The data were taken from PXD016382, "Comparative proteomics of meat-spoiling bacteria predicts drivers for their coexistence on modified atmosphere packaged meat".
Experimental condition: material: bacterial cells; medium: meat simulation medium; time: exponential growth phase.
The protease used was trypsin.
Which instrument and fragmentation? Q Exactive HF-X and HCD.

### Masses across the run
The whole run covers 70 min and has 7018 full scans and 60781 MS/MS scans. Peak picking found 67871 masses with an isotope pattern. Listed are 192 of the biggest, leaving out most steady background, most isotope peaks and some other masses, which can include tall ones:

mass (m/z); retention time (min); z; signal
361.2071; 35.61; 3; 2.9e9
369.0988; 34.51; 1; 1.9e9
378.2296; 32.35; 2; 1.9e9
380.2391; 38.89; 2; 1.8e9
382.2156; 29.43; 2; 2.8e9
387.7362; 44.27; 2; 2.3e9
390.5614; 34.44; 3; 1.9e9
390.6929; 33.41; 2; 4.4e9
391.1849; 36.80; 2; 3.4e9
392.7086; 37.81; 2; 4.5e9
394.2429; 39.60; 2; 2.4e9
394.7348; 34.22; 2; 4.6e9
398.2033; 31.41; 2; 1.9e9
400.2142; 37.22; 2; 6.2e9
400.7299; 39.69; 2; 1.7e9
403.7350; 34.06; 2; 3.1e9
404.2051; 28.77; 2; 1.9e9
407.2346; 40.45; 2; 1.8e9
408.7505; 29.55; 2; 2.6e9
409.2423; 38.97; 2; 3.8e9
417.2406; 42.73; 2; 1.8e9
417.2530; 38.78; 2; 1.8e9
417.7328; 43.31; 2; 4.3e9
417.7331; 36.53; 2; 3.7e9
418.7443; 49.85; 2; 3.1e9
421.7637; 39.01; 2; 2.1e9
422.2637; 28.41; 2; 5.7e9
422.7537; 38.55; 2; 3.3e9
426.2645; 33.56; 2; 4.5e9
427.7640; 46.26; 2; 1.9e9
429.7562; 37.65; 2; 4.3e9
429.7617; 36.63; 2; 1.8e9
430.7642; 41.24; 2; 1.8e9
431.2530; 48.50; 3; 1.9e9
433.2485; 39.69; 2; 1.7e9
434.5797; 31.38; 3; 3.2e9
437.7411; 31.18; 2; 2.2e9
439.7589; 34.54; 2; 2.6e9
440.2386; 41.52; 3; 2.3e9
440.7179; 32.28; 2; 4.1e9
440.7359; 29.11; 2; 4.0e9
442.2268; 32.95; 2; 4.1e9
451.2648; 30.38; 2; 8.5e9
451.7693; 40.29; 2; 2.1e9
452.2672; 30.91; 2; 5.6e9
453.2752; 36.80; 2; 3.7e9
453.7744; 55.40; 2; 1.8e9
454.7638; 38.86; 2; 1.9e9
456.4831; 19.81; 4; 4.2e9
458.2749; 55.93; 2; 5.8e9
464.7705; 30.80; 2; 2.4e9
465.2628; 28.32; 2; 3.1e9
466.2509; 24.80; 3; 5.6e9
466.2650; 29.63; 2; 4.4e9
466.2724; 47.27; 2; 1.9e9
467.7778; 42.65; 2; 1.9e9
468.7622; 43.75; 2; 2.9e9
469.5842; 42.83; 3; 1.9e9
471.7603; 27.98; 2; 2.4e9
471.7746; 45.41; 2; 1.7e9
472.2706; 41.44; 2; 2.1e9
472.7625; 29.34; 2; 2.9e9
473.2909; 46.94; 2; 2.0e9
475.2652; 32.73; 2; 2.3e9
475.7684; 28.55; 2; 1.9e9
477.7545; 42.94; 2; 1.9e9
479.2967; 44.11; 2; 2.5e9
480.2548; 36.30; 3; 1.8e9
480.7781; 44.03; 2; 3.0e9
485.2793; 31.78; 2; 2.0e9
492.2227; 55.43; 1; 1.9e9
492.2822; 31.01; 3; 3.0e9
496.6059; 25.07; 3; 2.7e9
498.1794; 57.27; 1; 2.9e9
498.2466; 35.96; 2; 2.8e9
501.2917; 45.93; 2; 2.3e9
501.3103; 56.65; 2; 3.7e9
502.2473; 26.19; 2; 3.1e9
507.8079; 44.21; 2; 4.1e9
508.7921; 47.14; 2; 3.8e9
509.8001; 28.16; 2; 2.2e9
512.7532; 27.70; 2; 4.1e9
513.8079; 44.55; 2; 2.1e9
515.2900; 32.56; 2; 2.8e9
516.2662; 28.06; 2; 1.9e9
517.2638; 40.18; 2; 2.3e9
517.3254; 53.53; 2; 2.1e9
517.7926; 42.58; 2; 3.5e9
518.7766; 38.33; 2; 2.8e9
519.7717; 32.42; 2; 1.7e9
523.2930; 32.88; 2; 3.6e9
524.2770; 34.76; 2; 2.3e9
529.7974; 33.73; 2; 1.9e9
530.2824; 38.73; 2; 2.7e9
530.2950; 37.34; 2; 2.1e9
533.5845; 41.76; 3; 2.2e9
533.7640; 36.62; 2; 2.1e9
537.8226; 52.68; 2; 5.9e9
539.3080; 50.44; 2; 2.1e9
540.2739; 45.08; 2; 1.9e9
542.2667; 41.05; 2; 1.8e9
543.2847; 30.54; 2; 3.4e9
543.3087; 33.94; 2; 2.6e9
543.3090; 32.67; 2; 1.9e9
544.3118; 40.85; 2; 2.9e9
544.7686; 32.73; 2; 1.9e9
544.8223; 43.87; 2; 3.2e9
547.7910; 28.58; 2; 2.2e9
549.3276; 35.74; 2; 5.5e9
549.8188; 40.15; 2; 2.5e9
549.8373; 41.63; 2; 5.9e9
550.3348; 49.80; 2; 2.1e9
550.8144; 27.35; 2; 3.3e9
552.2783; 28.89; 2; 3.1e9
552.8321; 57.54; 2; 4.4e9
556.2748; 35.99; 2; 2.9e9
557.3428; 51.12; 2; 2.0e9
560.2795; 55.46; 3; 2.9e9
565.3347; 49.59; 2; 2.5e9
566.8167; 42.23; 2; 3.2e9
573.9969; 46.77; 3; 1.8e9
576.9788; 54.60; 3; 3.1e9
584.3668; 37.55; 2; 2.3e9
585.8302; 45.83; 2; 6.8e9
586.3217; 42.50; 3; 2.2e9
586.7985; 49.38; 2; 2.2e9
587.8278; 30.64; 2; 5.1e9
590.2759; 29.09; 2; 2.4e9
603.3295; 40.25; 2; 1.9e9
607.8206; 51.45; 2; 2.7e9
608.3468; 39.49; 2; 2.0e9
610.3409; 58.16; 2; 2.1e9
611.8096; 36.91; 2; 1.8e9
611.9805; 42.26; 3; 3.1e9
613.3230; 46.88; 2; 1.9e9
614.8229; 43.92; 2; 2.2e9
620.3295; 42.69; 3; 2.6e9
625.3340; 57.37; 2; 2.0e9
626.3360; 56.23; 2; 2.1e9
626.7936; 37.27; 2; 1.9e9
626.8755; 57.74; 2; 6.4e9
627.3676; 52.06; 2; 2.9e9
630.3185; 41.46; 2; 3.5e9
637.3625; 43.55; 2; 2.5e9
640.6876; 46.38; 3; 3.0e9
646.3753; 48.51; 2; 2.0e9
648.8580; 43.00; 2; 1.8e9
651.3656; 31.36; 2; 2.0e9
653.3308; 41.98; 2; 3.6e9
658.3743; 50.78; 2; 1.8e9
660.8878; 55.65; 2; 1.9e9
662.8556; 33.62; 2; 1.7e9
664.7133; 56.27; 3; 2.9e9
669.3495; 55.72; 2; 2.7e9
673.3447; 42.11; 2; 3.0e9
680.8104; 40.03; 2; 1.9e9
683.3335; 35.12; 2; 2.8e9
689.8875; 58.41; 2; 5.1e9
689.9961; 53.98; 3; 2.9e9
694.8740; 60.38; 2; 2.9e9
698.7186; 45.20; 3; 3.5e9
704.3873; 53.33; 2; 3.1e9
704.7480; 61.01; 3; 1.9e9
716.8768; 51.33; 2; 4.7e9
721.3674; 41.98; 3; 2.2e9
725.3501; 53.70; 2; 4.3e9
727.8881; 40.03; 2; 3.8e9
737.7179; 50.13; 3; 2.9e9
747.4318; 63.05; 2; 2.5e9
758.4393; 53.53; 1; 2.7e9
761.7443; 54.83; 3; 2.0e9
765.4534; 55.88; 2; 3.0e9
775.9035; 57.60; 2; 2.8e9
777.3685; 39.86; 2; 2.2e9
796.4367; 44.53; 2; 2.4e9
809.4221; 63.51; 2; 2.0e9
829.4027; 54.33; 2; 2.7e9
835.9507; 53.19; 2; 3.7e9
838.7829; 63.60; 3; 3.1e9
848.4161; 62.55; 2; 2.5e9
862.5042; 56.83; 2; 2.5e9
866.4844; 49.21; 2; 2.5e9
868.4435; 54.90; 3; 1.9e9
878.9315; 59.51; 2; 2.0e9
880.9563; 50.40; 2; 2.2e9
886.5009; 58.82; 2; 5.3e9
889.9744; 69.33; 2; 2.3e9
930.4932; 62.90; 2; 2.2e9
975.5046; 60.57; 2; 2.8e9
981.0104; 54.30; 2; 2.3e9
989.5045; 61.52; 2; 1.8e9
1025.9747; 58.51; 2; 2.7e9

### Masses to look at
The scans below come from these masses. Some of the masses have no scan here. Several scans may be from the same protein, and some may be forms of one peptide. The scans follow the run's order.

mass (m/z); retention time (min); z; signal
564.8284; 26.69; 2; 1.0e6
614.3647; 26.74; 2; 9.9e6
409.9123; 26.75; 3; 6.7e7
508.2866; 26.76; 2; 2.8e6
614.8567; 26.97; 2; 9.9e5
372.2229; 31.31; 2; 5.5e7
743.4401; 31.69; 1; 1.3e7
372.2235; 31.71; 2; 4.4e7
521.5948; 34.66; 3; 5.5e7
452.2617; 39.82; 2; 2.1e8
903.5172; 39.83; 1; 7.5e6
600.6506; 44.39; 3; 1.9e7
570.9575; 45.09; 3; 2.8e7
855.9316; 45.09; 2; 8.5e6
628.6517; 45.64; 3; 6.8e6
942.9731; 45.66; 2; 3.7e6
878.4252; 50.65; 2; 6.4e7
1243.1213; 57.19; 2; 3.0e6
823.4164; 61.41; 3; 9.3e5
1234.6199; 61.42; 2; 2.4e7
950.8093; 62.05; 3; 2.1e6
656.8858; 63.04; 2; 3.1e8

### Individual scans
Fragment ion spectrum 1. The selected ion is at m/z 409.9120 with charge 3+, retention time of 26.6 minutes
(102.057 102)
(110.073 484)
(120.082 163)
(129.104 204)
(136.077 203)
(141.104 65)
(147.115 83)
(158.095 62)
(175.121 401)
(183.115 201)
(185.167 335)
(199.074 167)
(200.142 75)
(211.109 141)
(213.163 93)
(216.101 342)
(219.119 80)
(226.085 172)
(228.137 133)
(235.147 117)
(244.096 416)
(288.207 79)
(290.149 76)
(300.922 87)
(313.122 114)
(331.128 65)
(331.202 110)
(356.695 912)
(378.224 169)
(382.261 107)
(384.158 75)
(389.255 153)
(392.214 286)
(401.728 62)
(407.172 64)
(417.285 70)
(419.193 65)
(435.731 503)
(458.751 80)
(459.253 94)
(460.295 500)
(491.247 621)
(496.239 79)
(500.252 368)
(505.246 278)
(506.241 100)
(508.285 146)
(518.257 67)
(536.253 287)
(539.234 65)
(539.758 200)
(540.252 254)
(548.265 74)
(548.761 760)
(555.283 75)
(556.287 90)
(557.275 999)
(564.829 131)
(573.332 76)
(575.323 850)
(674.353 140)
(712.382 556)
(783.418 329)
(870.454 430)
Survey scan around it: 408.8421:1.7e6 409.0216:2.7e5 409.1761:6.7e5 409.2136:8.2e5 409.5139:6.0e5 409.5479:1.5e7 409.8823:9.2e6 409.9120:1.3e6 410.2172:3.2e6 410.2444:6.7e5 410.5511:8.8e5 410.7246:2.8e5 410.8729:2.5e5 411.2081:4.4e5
Fragment annotation:
mz,ion
102.06,immonium E
129.10,y(1)-H2O
147.12,y(1)
185.17,a(2)
200.14,y(2)-H2O
213.16,b(2)
401.73,y(7)++
458.75,y(8)++
508.29,y(9)++
557.28,y(5)-H2O
564.83,y(10)++
674.35,y(6)
Possible sequences: {"VLVNKVENNAK": 0.90}
From: Transcription termination/antitermination protein NusA (nusA, A0AB35FXI8)
Probably mixed in: INESAHDATLR (3+), giving y(1) 175.12, b(2) 228.14, y(2) 288.21, y(3) 389.26, y(4) 460.30, y(5) 575.32, y(6) 712.38, y(7) 783.42, y(8) 870.45

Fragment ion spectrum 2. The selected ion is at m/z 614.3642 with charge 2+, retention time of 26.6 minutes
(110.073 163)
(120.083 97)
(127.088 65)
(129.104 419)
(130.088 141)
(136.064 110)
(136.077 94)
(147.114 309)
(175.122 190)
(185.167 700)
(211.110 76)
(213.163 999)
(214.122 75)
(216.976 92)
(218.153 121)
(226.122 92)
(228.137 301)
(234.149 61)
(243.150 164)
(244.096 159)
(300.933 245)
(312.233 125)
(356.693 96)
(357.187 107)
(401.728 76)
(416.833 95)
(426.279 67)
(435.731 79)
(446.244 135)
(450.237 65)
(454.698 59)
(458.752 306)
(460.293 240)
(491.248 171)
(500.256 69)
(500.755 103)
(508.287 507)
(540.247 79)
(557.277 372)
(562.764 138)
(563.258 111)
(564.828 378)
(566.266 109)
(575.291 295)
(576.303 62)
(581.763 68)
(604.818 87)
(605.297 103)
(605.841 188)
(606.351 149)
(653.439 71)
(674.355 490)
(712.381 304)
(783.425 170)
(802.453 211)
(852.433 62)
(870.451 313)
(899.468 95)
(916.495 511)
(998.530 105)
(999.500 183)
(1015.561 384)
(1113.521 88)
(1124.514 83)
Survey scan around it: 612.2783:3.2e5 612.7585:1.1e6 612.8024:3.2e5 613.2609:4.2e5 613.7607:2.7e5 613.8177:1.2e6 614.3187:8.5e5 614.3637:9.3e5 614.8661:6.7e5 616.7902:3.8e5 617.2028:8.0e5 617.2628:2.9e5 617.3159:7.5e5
Same neutral mass as scan 1, at another charge and at about the same time. Recurring here: that scan's b(2), y(1), y(6), y(7)++, y(8)++, y(9)++ and y(10)++.
Fragment annotation:
mz,ion
129.10,y(1)-H2O
130.09,y(1)-NH3
147.11,y(1)
185.17,a(2)
213.16,b(2)
214.12,int. VN
218.15,y(2)
243.15,int. NK
244.10,int. EN
312.23,b(3)
401.73,y(7)++
426.28,b(4)
446.24,y(4)
450.24,y(8)-NH3++
458.75,y(8)++
508.29,y(9)++
557.28,y(5)-H2O
564.83,y(10)++
575.29,y(5)
605.84,parent-NH3++
653.44,b(6)
674.36,y(6)
802.45,y(7)
899.47,y(8)-NH3
916.50,y(8)
998.53,y(9)-NH3
1015.56,y(9)
Possible sequences: {"VLVNKVENNAK": 0.99}
From: Transcription termination/antitermination protein NusA (nusA, A0AB35FXI8)
Probably mixed in: INESAHDATLR (2+), giving y(1) 175.12, b(2) 228.14, y(4) 460.29, y(6) 712.38, y(7) 783.43, y(8) 870.45, y(9) 999.50

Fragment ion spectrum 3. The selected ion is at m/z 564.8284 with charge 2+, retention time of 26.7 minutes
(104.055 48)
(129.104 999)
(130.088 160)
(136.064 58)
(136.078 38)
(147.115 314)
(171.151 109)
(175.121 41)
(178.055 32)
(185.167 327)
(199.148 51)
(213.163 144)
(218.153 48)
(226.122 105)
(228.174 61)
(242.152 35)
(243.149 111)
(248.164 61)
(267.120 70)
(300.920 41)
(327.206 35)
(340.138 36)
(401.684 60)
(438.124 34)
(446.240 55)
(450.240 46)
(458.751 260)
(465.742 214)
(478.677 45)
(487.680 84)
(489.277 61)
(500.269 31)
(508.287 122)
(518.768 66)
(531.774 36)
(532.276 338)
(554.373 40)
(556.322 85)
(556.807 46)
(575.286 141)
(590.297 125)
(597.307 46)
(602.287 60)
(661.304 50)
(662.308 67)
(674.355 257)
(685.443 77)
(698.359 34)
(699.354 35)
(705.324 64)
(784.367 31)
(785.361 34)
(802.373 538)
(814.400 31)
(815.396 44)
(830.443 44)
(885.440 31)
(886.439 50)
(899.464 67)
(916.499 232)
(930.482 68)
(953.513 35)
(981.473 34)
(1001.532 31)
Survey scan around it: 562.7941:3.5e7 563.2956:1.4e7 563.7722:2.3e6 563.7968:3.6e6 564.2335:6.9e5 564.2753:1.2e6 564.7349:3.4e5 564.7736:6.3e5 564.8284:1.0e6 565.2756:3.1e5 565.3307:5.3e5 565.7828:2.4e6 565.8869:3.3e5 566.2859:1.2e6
Relative to scan 2, the neutral mass is about 99.07 Da lighter. The peaks in common include that scan's y(1), y(2), y(4), y(5), y(6), y(8), y(8)++ and y(9)++. Shifted by that mass: scan 2's b(3) to 213.16 (b(2) here), b(4) to 327.21 (b(3) here), b(6) to 554.37 (b(5) here).
Fragment annotation:
mz,ion
129.10,y(1)-H2O
130.09,y(1)-NH3
147.12,y(1)
185.17,a(2)
213.16,b(2)
218.15,y(2)
327.21,b(3)
446.24,y(4)
450.24,y(8)-NH3++
458.75,y(8)++
508.29,y(9)++
554.37,b(5)
556.32,parent-NH3++
575.29,y(5)
674.36,y(6)
899.46,y(8)-NH3
916.50,y(8)
Possible sequences: {"LVNKVENNAK": 0.99}
From: Transcription termination/antitermination protein NusA (nusA, A0AB35FXI8)

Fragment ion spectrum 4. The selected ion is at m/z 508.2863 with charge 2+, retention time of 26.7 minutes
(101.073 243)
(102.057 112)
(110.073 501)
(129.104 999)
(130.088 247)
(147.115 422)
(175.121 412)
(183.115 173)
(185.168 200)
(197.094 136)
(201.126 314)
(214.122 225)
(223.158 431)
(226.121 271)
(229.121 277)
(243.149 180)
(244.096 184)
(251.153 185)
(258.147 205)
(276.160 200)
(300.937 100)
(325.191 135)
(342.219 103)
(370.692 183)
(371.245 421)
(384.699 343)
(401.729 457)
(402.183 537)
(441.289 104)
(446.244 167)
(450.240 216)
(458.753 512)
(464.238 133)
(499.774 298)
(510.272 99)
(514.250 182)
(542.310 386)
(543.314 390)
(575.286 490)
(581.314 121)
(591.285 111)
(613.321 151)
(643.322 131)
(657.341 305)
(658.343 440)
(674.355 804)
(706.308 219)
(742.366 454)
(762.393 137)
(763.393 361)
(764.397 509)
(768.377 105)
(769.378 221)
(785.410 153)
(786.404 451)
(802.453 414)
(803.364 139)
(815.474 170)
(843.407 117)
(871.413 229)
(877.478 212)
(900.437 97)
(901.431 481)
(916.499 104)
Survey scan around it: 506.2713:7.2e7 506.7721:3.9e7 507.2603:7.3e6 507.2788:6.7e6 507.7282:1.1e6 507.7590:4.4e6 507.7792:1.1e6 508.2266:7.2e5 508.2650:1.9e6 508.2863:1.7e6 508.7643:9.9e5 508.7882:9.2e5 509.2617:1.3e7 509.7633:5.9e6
Relative to scan 3, this peptide measures about 113.08 Da lighter. The peaks in common include that scan's y(1), y(4), y(5), y(6), y(8) and y(8)++. Shifted by that mass: that scan's b(3) to 214.12 (b(2) here), b(5) to 441.29 (b(4) here).
Fragment annotation:
mz,ion
102.06,immonium E
129.10,y(1)-H2O
130.09,y(1)-NH3
147.12,y(1)
197.09,b(2)-NH3
201.13,y(2)-NH3
214.12,b(2)
325.19,b(3)-NH3
342.22,b(3)
401.73,y(7)++
441.29,b(4)
446.24,y(4)
450.24,y(8)-NH3++
458.75,y(8)++
499.77,parent-NH3++
575.29,y(5)
674.36,y(6)
802.45,y(7)
916.50,y(8)
Possible sequences: {"VNKVENNAK": 0.99}
From: Transcription termination/antitermination protein NusA (nusA, A0AB35FXI8)

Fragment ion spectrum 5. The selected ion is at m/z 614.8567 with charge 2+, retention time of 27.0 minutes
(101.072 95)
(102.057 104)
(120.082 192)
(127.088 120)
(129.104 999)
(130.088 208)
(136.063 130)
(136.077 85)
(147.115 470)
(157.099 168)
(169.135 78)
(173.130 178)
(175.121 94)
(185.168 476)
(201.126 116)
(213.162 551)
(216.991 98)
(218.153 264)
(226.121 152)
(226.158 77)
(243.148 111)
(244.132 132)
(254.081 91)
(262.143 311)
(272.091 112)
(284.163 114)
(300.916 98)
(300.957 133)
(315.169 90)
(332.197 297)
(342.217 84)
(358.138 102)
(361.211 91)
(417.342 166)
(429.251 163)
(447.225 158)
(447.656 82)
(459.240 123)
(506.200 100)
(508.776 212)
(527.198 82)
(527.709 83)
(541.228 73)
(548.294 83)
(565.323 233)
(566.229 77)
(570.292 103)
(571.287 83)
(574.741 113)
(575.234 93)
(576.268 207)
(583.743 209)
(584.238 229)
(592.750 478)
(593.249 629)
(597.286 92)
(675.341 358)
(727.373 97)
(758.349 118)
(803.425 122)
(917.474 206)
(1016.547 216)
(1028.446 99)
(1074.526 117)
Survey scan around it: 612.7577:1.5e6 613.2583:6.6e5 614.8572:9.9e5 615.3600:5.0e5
Relative to scan 1, the neutral mass is about 0.98 Da heavier. The peaks in common include that scan's b(2) and y(1). Moved by the same mass, divided by the ion's charge: that scan's y(6) to 675.34, y(8)++ to 459.24, y(9)++ to 508.78, y(10)++ to 565.32.
Fragment annotation:
mz,ion
102.06,immonium E
129.10,y(1)-H2O
130.09,y(1)-NH3
147.12,y(1)
185.17,a(2)
201.13,y(2)-NH3
213.16,b(2)
218.15,y(2)
315.17,y(3)-NH3
332.20,y(3)
342.22,int. VNK
447.23,y(4)
459.24,y(8)++
508.78,y(9)++
565.32,y(10)++
576.27,y(5)
675.34,y(6)
803.43,y(7)
917.47,y(8)
1016.55,y(9)
Possible sequences: {"VLVNKVEN[+0.9840]NAK": 0.98}
From: Transcription termination/antitermination protein NusA (nusA, A0AB35FXI8)

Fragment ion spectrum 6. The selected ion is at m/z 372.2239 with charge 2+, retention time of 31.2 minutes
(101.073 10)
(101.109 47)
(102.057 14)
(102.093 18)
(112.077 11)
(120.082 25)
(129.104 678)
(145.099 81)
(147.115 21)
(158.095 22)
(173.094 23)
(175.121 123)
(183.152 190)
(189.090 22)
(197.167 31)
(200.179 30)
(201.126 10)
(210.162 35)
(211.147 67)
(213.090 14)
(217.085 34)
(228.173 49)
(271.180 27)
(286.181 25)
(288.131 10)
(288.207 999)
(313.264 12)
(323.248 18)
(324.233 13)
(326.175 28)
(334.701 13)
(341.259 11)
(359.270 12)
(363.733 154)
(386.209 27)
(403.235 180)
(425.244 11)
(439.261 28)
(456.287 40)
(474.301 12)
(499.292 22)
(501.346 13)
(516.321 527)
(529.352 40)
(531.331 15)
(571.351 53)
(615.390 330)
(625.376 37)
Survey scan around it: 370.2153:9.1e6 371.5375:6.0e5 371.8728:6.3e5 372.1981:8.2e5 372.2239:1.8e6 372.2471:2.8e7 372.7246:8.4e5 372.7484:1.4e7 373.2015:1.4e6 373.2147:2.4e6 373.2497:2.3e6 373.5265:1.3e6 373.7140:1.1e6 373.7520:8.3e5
Fragment annotation:
mz,ion
101.11,immonium K
129.10,y(1)-H2O
145.10,a(2)
147.12,y(1)
173.09,b(2)
228.17,y(2)-H2O
286.18,y(5)++
341.26,y(3)-H2O
359.27,y(3)
456.29,y(4)-H2O
474.30,y(4)
571.35,y(5)
Possible sequences: {"TAPDLVK": 0.90}
From: Transcription termination/antitermination protein NusA (nusA, A0AB35FXI8)

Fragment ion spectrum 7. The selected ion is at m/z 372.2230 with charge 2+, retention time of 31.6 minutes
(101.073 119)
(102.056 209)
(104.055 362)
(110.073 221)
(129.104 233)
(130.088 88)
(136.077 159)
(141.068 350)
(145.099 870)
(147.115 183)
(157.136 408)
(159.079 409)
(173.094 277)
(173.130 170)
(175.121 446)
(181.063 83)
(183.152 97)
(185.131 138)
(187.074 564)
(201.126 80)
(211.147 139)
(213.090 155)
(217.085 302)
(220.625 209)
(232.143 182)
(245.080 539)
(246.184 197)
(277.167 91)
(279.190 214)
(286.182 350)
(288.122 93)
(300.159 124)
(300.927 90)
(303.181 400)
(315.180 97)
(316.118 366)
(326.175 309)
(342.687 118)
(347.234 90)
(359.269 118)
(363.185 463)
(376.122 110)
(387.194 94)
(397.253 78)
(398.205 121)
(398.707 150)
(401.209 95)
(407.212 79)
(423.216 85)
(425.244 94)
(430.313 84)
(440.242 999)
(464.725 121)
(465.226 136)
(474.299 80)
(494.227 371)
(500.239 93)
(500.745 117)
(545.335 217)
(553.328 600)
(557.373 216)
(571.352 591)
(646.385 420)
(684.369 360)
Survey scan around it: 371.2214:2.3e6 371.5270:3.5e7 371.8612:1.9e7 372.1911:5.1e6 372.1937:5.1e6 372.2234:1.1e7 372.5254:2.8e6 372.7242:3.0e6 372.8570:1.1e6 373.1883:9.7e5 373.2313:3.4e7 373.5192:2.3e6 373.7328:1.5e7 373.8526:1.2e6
The same precursor as scan 6 and at about the same time. Recurring here: that scan's b(2), y(1), y(3), y(4), y(5) and y(5)++.
Fragment annotation:
mz,ion
129.10,y(1)-H2O
130.09,y(1)-NH3
145.10,a(2)
147.12,y(1)
173.09,b(2)
246.18,y(2)
286.18,y(5)++
326.18,int. PDL
359.27,y(3)
425.24,int. PDLV
474.30,y(4)
571.35,y(5)
Possible sequences: {"TAPDLVK": 0.98}
From: Transcription termination/antitermination protein NusA (nusA, A0AB35FXI8)
Probably mixed in: LADEMIHQR (3+), giving y(1) 175.12, b(2) 185.13, b(3) 300.16, y(2) 303.18, y(3) 440.24, y(4) 553.33, y(5) 684.37

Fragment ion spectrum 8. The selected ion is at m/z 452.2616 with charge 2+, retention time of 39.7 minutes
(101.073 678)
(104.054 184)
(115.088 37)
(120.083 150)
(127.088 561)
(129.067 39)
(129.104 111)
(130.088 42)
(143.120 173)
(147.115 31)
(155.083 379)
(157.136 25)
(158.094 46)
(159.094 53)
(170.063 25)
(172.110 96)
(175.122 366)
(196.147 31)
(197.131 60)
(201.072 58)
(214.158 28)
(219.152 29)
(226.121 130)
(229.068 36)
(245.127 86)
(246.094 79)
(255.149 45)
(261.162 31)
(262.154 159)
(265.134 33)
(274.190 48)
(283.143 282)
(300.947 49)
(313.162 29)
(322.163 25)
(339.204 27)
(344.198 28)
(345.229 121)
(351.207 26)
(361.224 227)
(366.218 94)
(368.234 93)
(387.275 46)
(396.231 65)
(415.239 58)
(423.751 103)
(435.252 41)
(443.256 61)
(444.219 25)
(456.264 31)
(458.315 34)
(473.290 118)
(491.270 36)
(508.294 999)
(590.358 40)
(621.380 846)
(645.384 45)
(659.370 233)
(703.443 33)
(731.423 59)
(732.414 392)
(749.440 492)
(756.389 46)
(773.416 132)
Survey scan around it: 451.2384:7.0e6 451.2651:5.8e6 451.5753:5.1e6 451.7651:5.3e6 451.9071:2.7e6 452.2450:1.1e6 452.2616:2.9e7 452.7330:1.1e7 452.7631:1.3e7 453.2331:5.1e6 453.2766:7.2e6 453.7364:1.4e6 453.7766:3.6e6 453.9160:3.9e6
Fragment annotation:
mz,ion
101.07,immonium Q
120.08,immonium F
127.09,a(2)
155.08,b(2)
158.09,y(1)-NH3
175.12,y(1)
226.12,int. PQ
245.13,y(2)-NH3
255.15,a(3)
261.16,int. IF
262.15,y(2)
265.13,b(3)-H2O
283.14,b(3)
339.20,int. PQI
344.20,y(3)-NH3
361.22,y(3)
366.22,y(6)-H2O++
368.23,a(4)
396.23,b(4)
415.24,y(7)-NH3++
423.75,y(7)++
443.26,parent-H2O++
491.27,y(4)-NH3
508.29,y(4)
621.38,y(5)
731.42,y(6)-H2O
732.41,y(6)-NH3
749.44,y(6)
Possible sequences: {"GPQIFVSR": 0.99}
From: Transcription termination/antitermination protein NusA (nusA, A0AB35FXI8)
Probably mixed in: MNWQAVR (2+), giving b(2) 246.09, y(2) 274.19, y(3) 345.23, y(4) 473.29, y(5) 659.37, y(6) 773.42

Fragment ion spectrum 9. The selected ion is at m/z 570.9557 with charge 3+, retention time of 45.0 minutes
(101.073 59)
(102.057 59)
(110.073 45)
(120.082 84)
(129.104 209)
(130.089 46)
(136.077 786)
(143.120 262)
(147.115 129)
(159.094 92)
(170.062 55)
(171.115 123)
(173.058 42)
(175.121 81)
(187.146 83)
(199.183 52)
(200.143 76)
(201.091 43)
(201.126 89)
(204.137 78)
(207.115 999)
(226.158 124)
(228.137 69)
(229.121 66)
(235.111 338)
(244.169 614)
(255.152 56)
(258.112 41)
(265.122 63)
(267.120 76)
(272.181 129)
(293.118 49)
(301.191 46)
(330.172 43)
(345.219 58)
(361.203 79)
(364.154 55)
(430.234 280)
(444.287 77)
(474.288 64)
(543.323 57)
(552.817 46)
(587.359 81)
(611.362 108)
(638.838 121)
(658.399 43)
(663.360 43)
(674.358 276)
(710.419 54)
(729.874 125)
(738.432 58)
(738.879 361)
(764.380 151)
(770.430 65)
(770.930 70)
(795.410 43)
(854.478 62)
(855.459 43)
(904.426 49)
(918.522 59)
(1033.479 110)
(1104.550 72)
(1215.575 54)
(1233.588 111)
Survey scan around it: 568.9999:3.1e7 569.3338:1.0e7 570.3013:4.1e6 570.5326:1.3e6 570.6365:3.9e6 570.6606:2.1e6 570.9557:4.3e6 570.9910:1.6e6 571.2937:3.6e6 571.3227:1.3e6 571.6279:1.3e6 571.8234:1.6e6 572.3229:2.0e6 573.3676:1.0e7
Fragment annotation:
mz,ion
102.06,immonium E
120.08,immonium F
129.10,y(1)-H2O
130.09,y(1)-NH3
136.08,immonium Y
147.12,y(1)
173.06,int. GD
201.09,int. EA
201.13,int. VT
207.12,a(2)
226.16,y(2)-H2O
235.11,b(2)
244.17,y(2)
258.11,int. EAG
265.12,int. YE-CO
293.12,int. YE
345.22,y(3)
364.15,b(3)
444.29,y(4)
552.82,y(9)++
638.84,y(11)++
674.36,y(12)++
729.87,y(13)-H2O++
738.88,y(13)++
Possible sequences: {"AYEAGDEIRFDVTPK": 0.99}
From: Transcription termination/antitermination protein NusA (nusA, A0AB35FXI8)

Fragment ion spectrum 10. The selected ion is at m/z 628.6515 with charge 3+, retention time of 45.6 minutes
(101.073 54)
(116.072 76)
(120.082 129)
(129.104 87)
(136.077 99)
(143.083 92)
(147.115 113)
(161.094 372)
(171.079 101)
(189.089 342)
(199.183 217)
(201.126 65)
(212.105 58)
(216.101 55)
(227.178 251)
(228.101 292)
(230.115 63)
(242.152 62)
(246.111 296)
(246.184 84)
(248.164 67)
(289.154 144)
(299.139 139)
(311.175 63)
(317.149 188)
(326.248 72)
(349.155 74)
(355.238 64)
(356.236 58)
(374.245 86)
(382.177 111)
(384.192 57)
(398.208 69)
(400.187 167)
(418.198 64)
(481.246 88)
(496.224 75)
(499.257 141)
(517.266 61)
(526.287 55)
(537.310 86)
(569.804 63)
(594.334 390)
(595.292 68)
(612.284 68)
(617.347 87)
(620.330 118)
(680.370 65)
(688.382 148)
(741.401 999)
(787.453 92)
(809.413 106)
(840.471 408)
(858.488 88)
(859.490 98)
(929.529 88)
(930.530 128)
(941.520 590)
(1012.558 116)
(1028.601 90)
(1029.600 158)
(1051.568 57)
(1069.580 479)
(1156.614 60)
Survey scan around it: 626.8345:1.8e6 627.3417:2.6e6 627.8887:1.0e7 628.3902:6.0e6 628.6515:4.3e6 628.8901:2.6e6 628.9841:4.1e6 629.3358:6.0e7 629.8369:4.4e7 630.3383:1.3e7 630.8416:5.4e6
Fragment annotation:
mz,ion
116.07,y(2)-NH3++
120.08,immonium F
129.10,y(1)-H2O
136.08,immonium Y
147.12,y(1)
248.16,y(2)
680.37,y(6)
809.41,y(7)
Possible sequences: {"KQYNAEQNVEAVFDTK": 0.90}
From: Transcription termination/antitermination protein NusA (nusA, A0AB35FXI8)

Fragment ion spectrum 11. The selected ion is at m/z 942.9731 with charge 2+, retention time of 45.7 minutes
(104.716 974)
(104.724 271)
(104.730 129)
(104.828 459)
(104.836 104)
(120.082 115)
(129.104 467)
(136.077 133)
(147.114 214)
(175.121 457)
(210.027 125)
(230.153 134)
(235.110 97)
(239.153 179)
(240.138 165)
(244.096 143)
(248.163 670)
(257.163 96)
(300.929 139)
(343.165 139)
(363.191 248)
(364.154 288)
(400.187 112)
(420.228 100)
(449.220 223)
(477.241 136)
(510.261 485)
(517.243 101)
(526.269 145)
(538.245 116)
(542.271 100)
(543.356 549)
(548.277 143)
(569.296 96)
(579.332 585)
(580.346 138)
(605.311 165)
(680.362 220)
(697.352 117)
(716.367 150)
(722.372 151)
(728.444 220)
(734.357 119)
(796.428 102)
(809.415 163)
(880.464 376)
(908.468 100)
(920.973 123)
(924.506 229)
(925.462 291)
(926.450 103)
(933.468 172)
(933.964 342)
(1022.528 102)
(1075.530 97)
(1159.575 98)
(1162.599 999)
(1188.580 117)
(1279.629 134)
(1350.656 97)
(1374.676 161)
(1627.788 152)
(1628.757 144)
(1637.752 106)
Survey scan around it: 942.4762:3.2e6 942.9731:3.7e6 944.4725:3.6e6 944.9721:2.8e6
Fragment annotation:
mz,ion
120.08,immonium F
129.10,y(1)-H2O
136.08,immonium Y
147.11,y(1)
230.15,y(2)-H2O
239.15,b(2)-H2O
240.14,b(2)-NH3
248.16,y(2)
257.16,b(2)
343.17,int. NVE
363.19,y(3)
364.15,int. FDT
420.23,b(3)
510.26,y(4)
517.24,b(4)-NH3
605.31,b(5)
680.36,y(6)
734.36,b(6)
809.42,y(7)
933.47,parent-H2O++
933.96,parent-NH3++
1022.53,y(9)
1075.53,b(9)
1279.63,y(11)
1350.66,y(12)
1374.68,b(12)
1627.79,y(14)
Possible sequences: {"KQYNAEQNVEAVFDTK via the M+1 peak": 0.99}
From: Transcription termination/antitermination protein NusA (nusA, A0AB35FXI8)

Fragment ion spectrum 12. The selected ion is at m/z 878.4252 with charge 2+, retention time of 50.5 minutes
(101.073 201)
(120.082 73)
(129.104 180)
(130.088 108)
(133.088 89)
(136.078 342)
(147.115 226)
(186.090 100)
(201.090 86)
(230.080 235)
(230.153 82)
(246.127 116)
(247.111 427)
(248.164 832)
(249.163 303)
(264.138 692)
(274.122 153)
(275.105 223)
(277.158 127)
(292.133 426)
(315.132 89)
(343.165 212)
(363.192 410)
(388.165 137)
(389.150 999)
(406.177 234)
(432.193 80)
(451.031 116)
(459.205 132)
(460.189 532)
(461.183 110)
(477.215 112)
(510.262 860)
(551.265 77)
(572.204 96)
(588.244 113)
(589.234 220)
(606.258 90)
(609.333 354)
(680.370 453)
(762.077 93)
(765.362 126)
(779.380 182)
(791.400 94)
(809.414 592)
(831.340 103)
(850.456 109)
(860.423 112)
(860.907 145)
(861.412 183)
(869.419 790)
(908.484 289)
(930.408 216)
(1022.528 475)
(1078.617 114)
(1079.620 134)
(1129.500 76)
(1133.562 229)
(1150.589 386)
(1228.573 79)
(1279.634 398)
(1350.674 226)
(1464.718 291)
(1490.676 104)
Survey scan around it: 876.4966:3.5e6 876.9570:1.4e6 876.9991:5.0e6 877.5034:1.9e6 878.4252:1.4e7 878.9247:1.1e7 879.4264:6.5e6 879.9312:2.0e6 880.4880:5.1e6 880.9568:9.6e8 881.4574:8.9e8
Against scan 10, this peptide measures about 128.10 Da lighter. Recurring here: scan 10's y(1), y(2), y(6) and y(7).
Fragment annotation:
mz,ion
101.07,a(1)
120.08,immonium F
129.10,y(1)-H2O
130.09,y(1)-NH3
136.08,immonium Y
147.12,y(1)
186.09,int. NA
201.09,int. AE
230.15,y(2)-H2O
248.16,y(2)
264.14,a(2)
274.12,b(2)-H2O
275.11,b(2)-NH3
292.13,b(2)
315.13,int. NAE
343.17,int. NVE
363.19,y(3)
388.17,b(3)-H2O
389.15,b(3)-NH3
406.18,b(3)
459.21,b(4)-H2O
460.19,b(4)-NH3
477.22,b(4)
510.26,y(4)
588.24,b(5)-H2O
589.23,b(5)-NH3
606.26,b(5)
609.33,y(5)
680.37,y(6)
791.40,y(7)-H2O
809.41,y(7)
831.34,b(7)-NH3
869.42,parent-H2O++
908.48,y(8)
930.41,b(8)-NH3
1022.53,y(9)
1129.50,b(10)-H2O
1133.56,y(10)-NH3
1150.59,y(10)
1228.57,b(11)-H2O
1279.63,y(11)
1350.67,y(12)
1464.72,y(13)
1490.68,b(13)-H2O
Possible sequences: {"QYNAEQNVEAVFDTK": 0.99}
From: Transcription termination/antitermination protein NusA (nusA, A0AB35FXI8)

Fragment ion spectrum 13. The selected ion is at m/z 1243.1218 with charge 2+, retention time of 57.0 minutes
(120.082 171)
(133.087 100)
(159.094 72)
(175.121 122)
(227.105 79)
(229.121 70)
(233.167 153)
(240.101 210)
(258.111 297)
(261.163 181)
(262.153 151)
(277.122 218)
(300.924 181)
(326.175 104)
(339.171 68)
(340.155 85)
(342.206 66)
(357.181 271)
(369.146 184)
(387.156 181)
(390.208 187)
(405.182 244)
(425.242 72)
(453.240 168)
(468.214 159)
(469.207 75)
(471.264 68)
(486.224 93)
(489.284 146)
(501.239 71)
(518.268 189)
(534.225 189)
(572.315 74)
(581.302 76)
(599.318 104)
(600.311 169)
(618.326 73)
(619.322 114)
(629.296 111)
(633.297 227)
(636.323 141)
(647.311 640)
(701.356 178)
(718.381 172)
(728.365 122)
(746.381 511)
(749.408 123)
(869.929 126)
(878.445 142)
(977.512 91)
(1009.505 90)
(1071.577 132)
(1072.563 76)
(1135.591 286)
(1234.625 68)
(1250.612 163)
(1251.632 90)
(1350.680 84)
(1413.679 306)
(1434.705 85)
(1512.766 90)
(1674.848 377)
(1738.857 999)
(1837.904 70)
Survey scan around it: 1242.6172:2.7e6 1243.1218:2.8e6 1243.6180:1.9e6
Fragment annotation:
mz,ion
120.08,immonium F
175.12,y(1)
227.11,int. PE
229.12,int. EV
233.17,a(2)
240.10,int. EQ-H2O
258.11,int. EQ
261.16,b(2)
262.15,y(2)
277.12,int. FE
326.18,int. EVP
339.17,int. QEV-H2O
342.21,int. VEI
357.18,int. QEV
369.15,int. EQE-H2O
387.16,int. EQE
390.21,b(3)
405.18,int. FEQ
425.24,int. VPEV
486.22,int. EQEV
489.28,y(4)
501.24,b(4)-NH3
518.27,b(4)
534.23,int. FEQE
629.30,b(5)-H2O
636.32,y(5)
647.31,b(5)
718.38,a(6)
728.37,b(6)-H2O
746.38,b(6)
749.41,y(6)
869.93,y(15)++
878.45,y(7)
977.51,y(8)
1135.59,y(10)
1234.63,b(10)
1250.61,y(11)
1413.68,y(12)
1512.77,y(13)
1674.85,y(15)-CH4SO
1738.86,y(15)
1837.90,y(16)
Possible sequences: {"LFEQEVPEVYDGTVEIM[+15.9949]NISR via the M+1 peak": 0.99}
From: Transcription termination/antitermination protein NusA (nusA, A0AB35FXI8)

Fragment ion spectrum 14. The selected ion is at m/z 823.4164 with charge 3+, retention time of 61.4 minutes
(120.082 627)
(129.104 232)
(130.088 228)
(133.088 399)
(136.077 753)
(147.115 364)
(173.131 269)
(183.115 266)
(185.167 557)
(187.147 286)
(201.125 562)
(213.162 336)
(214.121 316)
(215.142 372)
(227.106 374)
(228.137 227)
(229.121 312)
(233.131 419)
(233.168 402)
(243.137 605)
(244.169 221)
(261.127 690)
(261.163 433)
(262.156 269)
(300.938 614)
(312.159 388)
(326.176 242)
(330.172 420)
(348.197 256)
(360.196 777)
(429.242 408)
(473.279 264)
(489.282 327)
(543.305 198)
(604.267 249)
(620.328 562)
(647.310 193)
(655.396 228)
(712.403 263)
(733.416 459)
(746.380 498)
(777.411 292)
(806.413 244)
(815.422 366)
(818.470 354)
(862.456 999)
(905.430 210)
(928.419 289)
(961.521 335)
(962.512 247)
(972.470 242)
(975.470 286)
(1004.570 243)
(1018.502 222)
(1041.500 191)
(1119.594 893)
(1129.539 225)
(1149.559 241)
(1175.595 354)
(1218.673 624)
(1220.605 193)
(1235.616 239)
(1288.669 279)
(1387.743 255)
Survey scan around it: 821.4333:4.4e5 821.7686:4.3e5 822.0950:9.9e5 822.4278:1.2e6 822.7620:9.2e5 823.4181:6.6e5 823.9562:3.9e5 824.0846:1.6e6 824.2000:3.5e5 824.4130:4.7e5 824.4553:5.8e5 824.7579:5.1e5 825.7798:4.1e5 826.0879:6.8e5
Fragment annotation:
mz,ion
120.08,immonium F
136.08,immonium Y
233.17,a(2)
261.16,b(2)
262.16,y(2)
312.16,int. TVE-H2O
326.18,int. EVP
330.17,int. TVE
489.28,y(4)
604.27,int. PEVYD
620.33,y(5)
647.31,b(5)
733.42,y(6)
746.38,b(6)
862.46,y(7)
961.52,y(8)
972.47,b(8)
1119.59,y(10)
Possible sequences: {"LFEQEVPEVYDGTVEIMNISR": 0.99}
From: Transcription termination/antitermination protein NusA (nusA, A0AB35FXI8)

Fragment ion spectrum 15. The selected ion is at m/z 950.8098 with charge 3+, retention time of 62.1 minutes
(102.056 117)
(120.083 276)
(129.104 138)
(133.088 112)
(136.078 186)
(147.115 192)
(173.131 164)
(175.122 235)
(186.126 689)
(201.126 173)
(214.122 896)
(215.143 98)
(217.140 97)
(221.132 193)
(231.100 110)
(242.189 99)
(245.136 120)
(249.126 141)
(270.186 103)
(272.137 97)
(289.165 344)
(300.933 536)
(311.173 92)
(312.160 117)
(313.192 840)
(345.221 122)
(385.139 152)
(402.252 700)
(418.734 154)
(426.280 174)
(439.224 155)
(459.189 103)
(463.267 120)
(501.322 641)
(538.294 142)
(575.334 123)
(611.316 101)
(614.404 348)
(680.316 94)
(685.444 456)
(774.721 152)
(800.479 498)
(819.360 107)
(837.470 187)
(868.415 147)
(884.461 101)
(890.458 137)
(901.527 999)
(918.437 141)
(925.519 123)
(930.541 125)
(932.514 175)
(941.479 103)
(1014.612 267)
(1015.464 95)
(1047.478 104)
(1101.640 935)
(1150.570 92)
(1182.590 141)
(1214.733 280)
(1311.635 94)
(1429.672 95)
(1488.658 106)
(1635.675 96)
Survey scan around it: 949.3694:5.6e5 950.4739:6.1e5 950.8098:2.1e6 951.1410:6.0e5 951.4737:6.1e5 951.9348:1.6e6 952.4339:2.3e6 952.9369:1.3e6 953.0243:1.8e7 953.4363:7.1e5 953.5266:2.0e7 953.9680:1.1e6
Fragment annotation:
mz,ion
102.06,immonium E
120.08,immonium F
173.13,int. IS-CO
175.12,y(1)
186.13,a(2)
201.13,int. IS
214.12,b(2)
215.14,int. LT
231.10,int. TE
272.14,y(2)-NH3
289.17,y(2)
313.19,b(3)
402.25,y(3)
426.28,b(4)
501.32,y(4)
614.40,y(5)
685.44,y(6)
800.48,y(7)
901.53,y(8)
918.44,b(8)
1014.61,y(9)
1047.48,b(9)
1101.64,y(10)
1214.73,y(11)
1635.68,b(14)
Possible sequences: {"NVVLDDDFENEDTEISLTDALVINR via the M+1 peak": 0.98}
From: Transcription termination/antitermination protein NusA (nusA, A0AB35FXI8)

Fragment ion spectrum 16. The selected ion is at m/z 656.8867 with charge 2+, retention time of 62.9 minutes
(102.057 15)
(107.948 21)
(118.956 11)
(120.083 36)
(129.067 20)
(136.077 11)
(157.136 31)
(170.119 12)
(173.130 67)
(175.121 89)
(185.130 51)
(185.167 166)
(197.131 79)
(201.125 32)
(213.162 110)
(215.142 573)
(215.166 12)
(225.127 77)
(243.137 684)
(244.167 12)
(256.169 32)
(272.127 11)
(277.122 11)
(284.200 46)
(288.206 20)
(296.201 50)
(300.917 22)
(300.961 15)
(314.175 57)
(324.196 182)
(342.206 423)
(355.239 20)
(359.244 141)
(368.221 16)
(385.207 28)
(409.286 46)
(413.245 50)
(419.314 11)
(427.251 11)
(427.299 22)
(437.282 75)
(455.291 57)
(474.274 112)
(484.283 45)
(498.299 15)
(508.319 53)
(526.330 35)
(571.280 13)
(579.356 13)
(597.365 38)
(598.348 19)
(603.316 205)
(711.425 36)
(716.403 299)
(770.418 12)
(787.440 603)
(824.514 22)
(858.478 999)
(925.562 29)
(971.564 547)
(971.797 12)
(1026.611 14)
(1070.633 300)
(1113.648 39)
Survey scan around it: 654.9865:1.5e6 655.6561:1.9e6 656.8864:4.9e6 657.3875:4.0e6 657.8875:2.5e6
Fragment annotation:
mz,ion
102.06,a(1)
157.14,int. IA-CO
175.12,y(1)
185.13,int. IA
185.17,int. IV-CO
213.16,int. IV
215.14,a(2)
225.13,b(2)-H2O
243.14,b(2)
256.17,int. IAA
284.20,int. VIA
288.21,y(2)
314.18,int. ALE
324.20,b(3)-H2O
342.21,b(3)
355.24,int. VIAA
359.24,y(3)
427.30,a(4)
437.28,b(4)-H2O
455.29,b(4)
474.27,y(4)
508.32,b(5)-H2O
526.33,b(5)
579.36,b(6)-H2O
597.37,b(6)
603.32,y(5)
716.40,y(6)
770.42,y(7)-NH3
787.44,y(7)
858.48,y(8)
971.56,y(9)
1070.63,y(10)
Possible sequences: {"EIVIAALEDALR": 0.99}
From: Transcription termination/antitermination protein NusA (nusA, A0AB35FXI8)

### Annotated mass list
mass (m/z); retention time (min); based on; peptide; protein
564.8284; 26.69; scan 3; LVNKVENNAK; nusA
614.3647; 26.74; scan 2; VLVNKVENNAK; nusA
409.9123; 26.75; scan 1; VLVNKVENNAK; nusA
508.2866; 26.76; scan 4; VNKVENNAK; nusA
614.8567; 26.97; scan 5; VLVNKVEN[+0.9840]NAK; nusA
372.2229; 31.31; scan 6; TAPDLVK; nusA
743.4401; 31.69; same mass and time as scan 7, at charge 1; TAPDLVK; nusA
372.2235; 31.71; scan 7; TAPDLVK; nusA
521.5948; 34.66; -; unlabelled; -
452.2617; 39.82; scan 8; GPQIFVSR; nusA
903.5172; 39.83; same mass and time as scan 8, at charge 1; GPQIFVSR; nusA
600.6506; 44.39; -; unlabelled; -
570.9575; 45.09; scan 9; AYEAGDEIRFDVTPK; nusA
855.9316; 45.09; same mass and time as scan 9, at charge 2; AYEAGDEIRFDVTPK; nusA
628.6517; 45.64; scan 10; KQYNAEQNVEAVFDTK; nusA
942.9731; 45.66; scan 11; KQYNAEQNVEAVFDTK via the M+1 peak; nusA
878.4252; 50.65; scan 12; QYNAEQNVEAVFDTK; nusA
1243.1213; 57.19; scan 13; LFEQEVPEVYDGTVEIM[+15.9949]NISR via the M+1 peak; nusA
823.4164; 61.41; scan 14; LFEQEVPEVYDGTVEIMNISR; nusA
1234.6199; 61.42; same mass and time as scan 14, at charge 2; LFEQEVPEVYDGTVEIMNISR; nusA
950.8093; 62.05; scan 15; NVVLDDDFENEDTEISLTDALVINR via the M+1 peak; nusA
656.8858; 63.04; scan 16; EIVIAALEDALR; nusA

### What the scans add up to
- Scans 1, 2, 3, 4, 5, 6, 7, 8, 9, 10, 11, 12, 13, 14, 15 and 16: 11 peptides of Transcription termination/antitermination protein NusA (nusA, A0AB35FXI8). These scans cover residues 21-32, 37-52, 63-102, 183-208 and 210-230 of its 363 residues.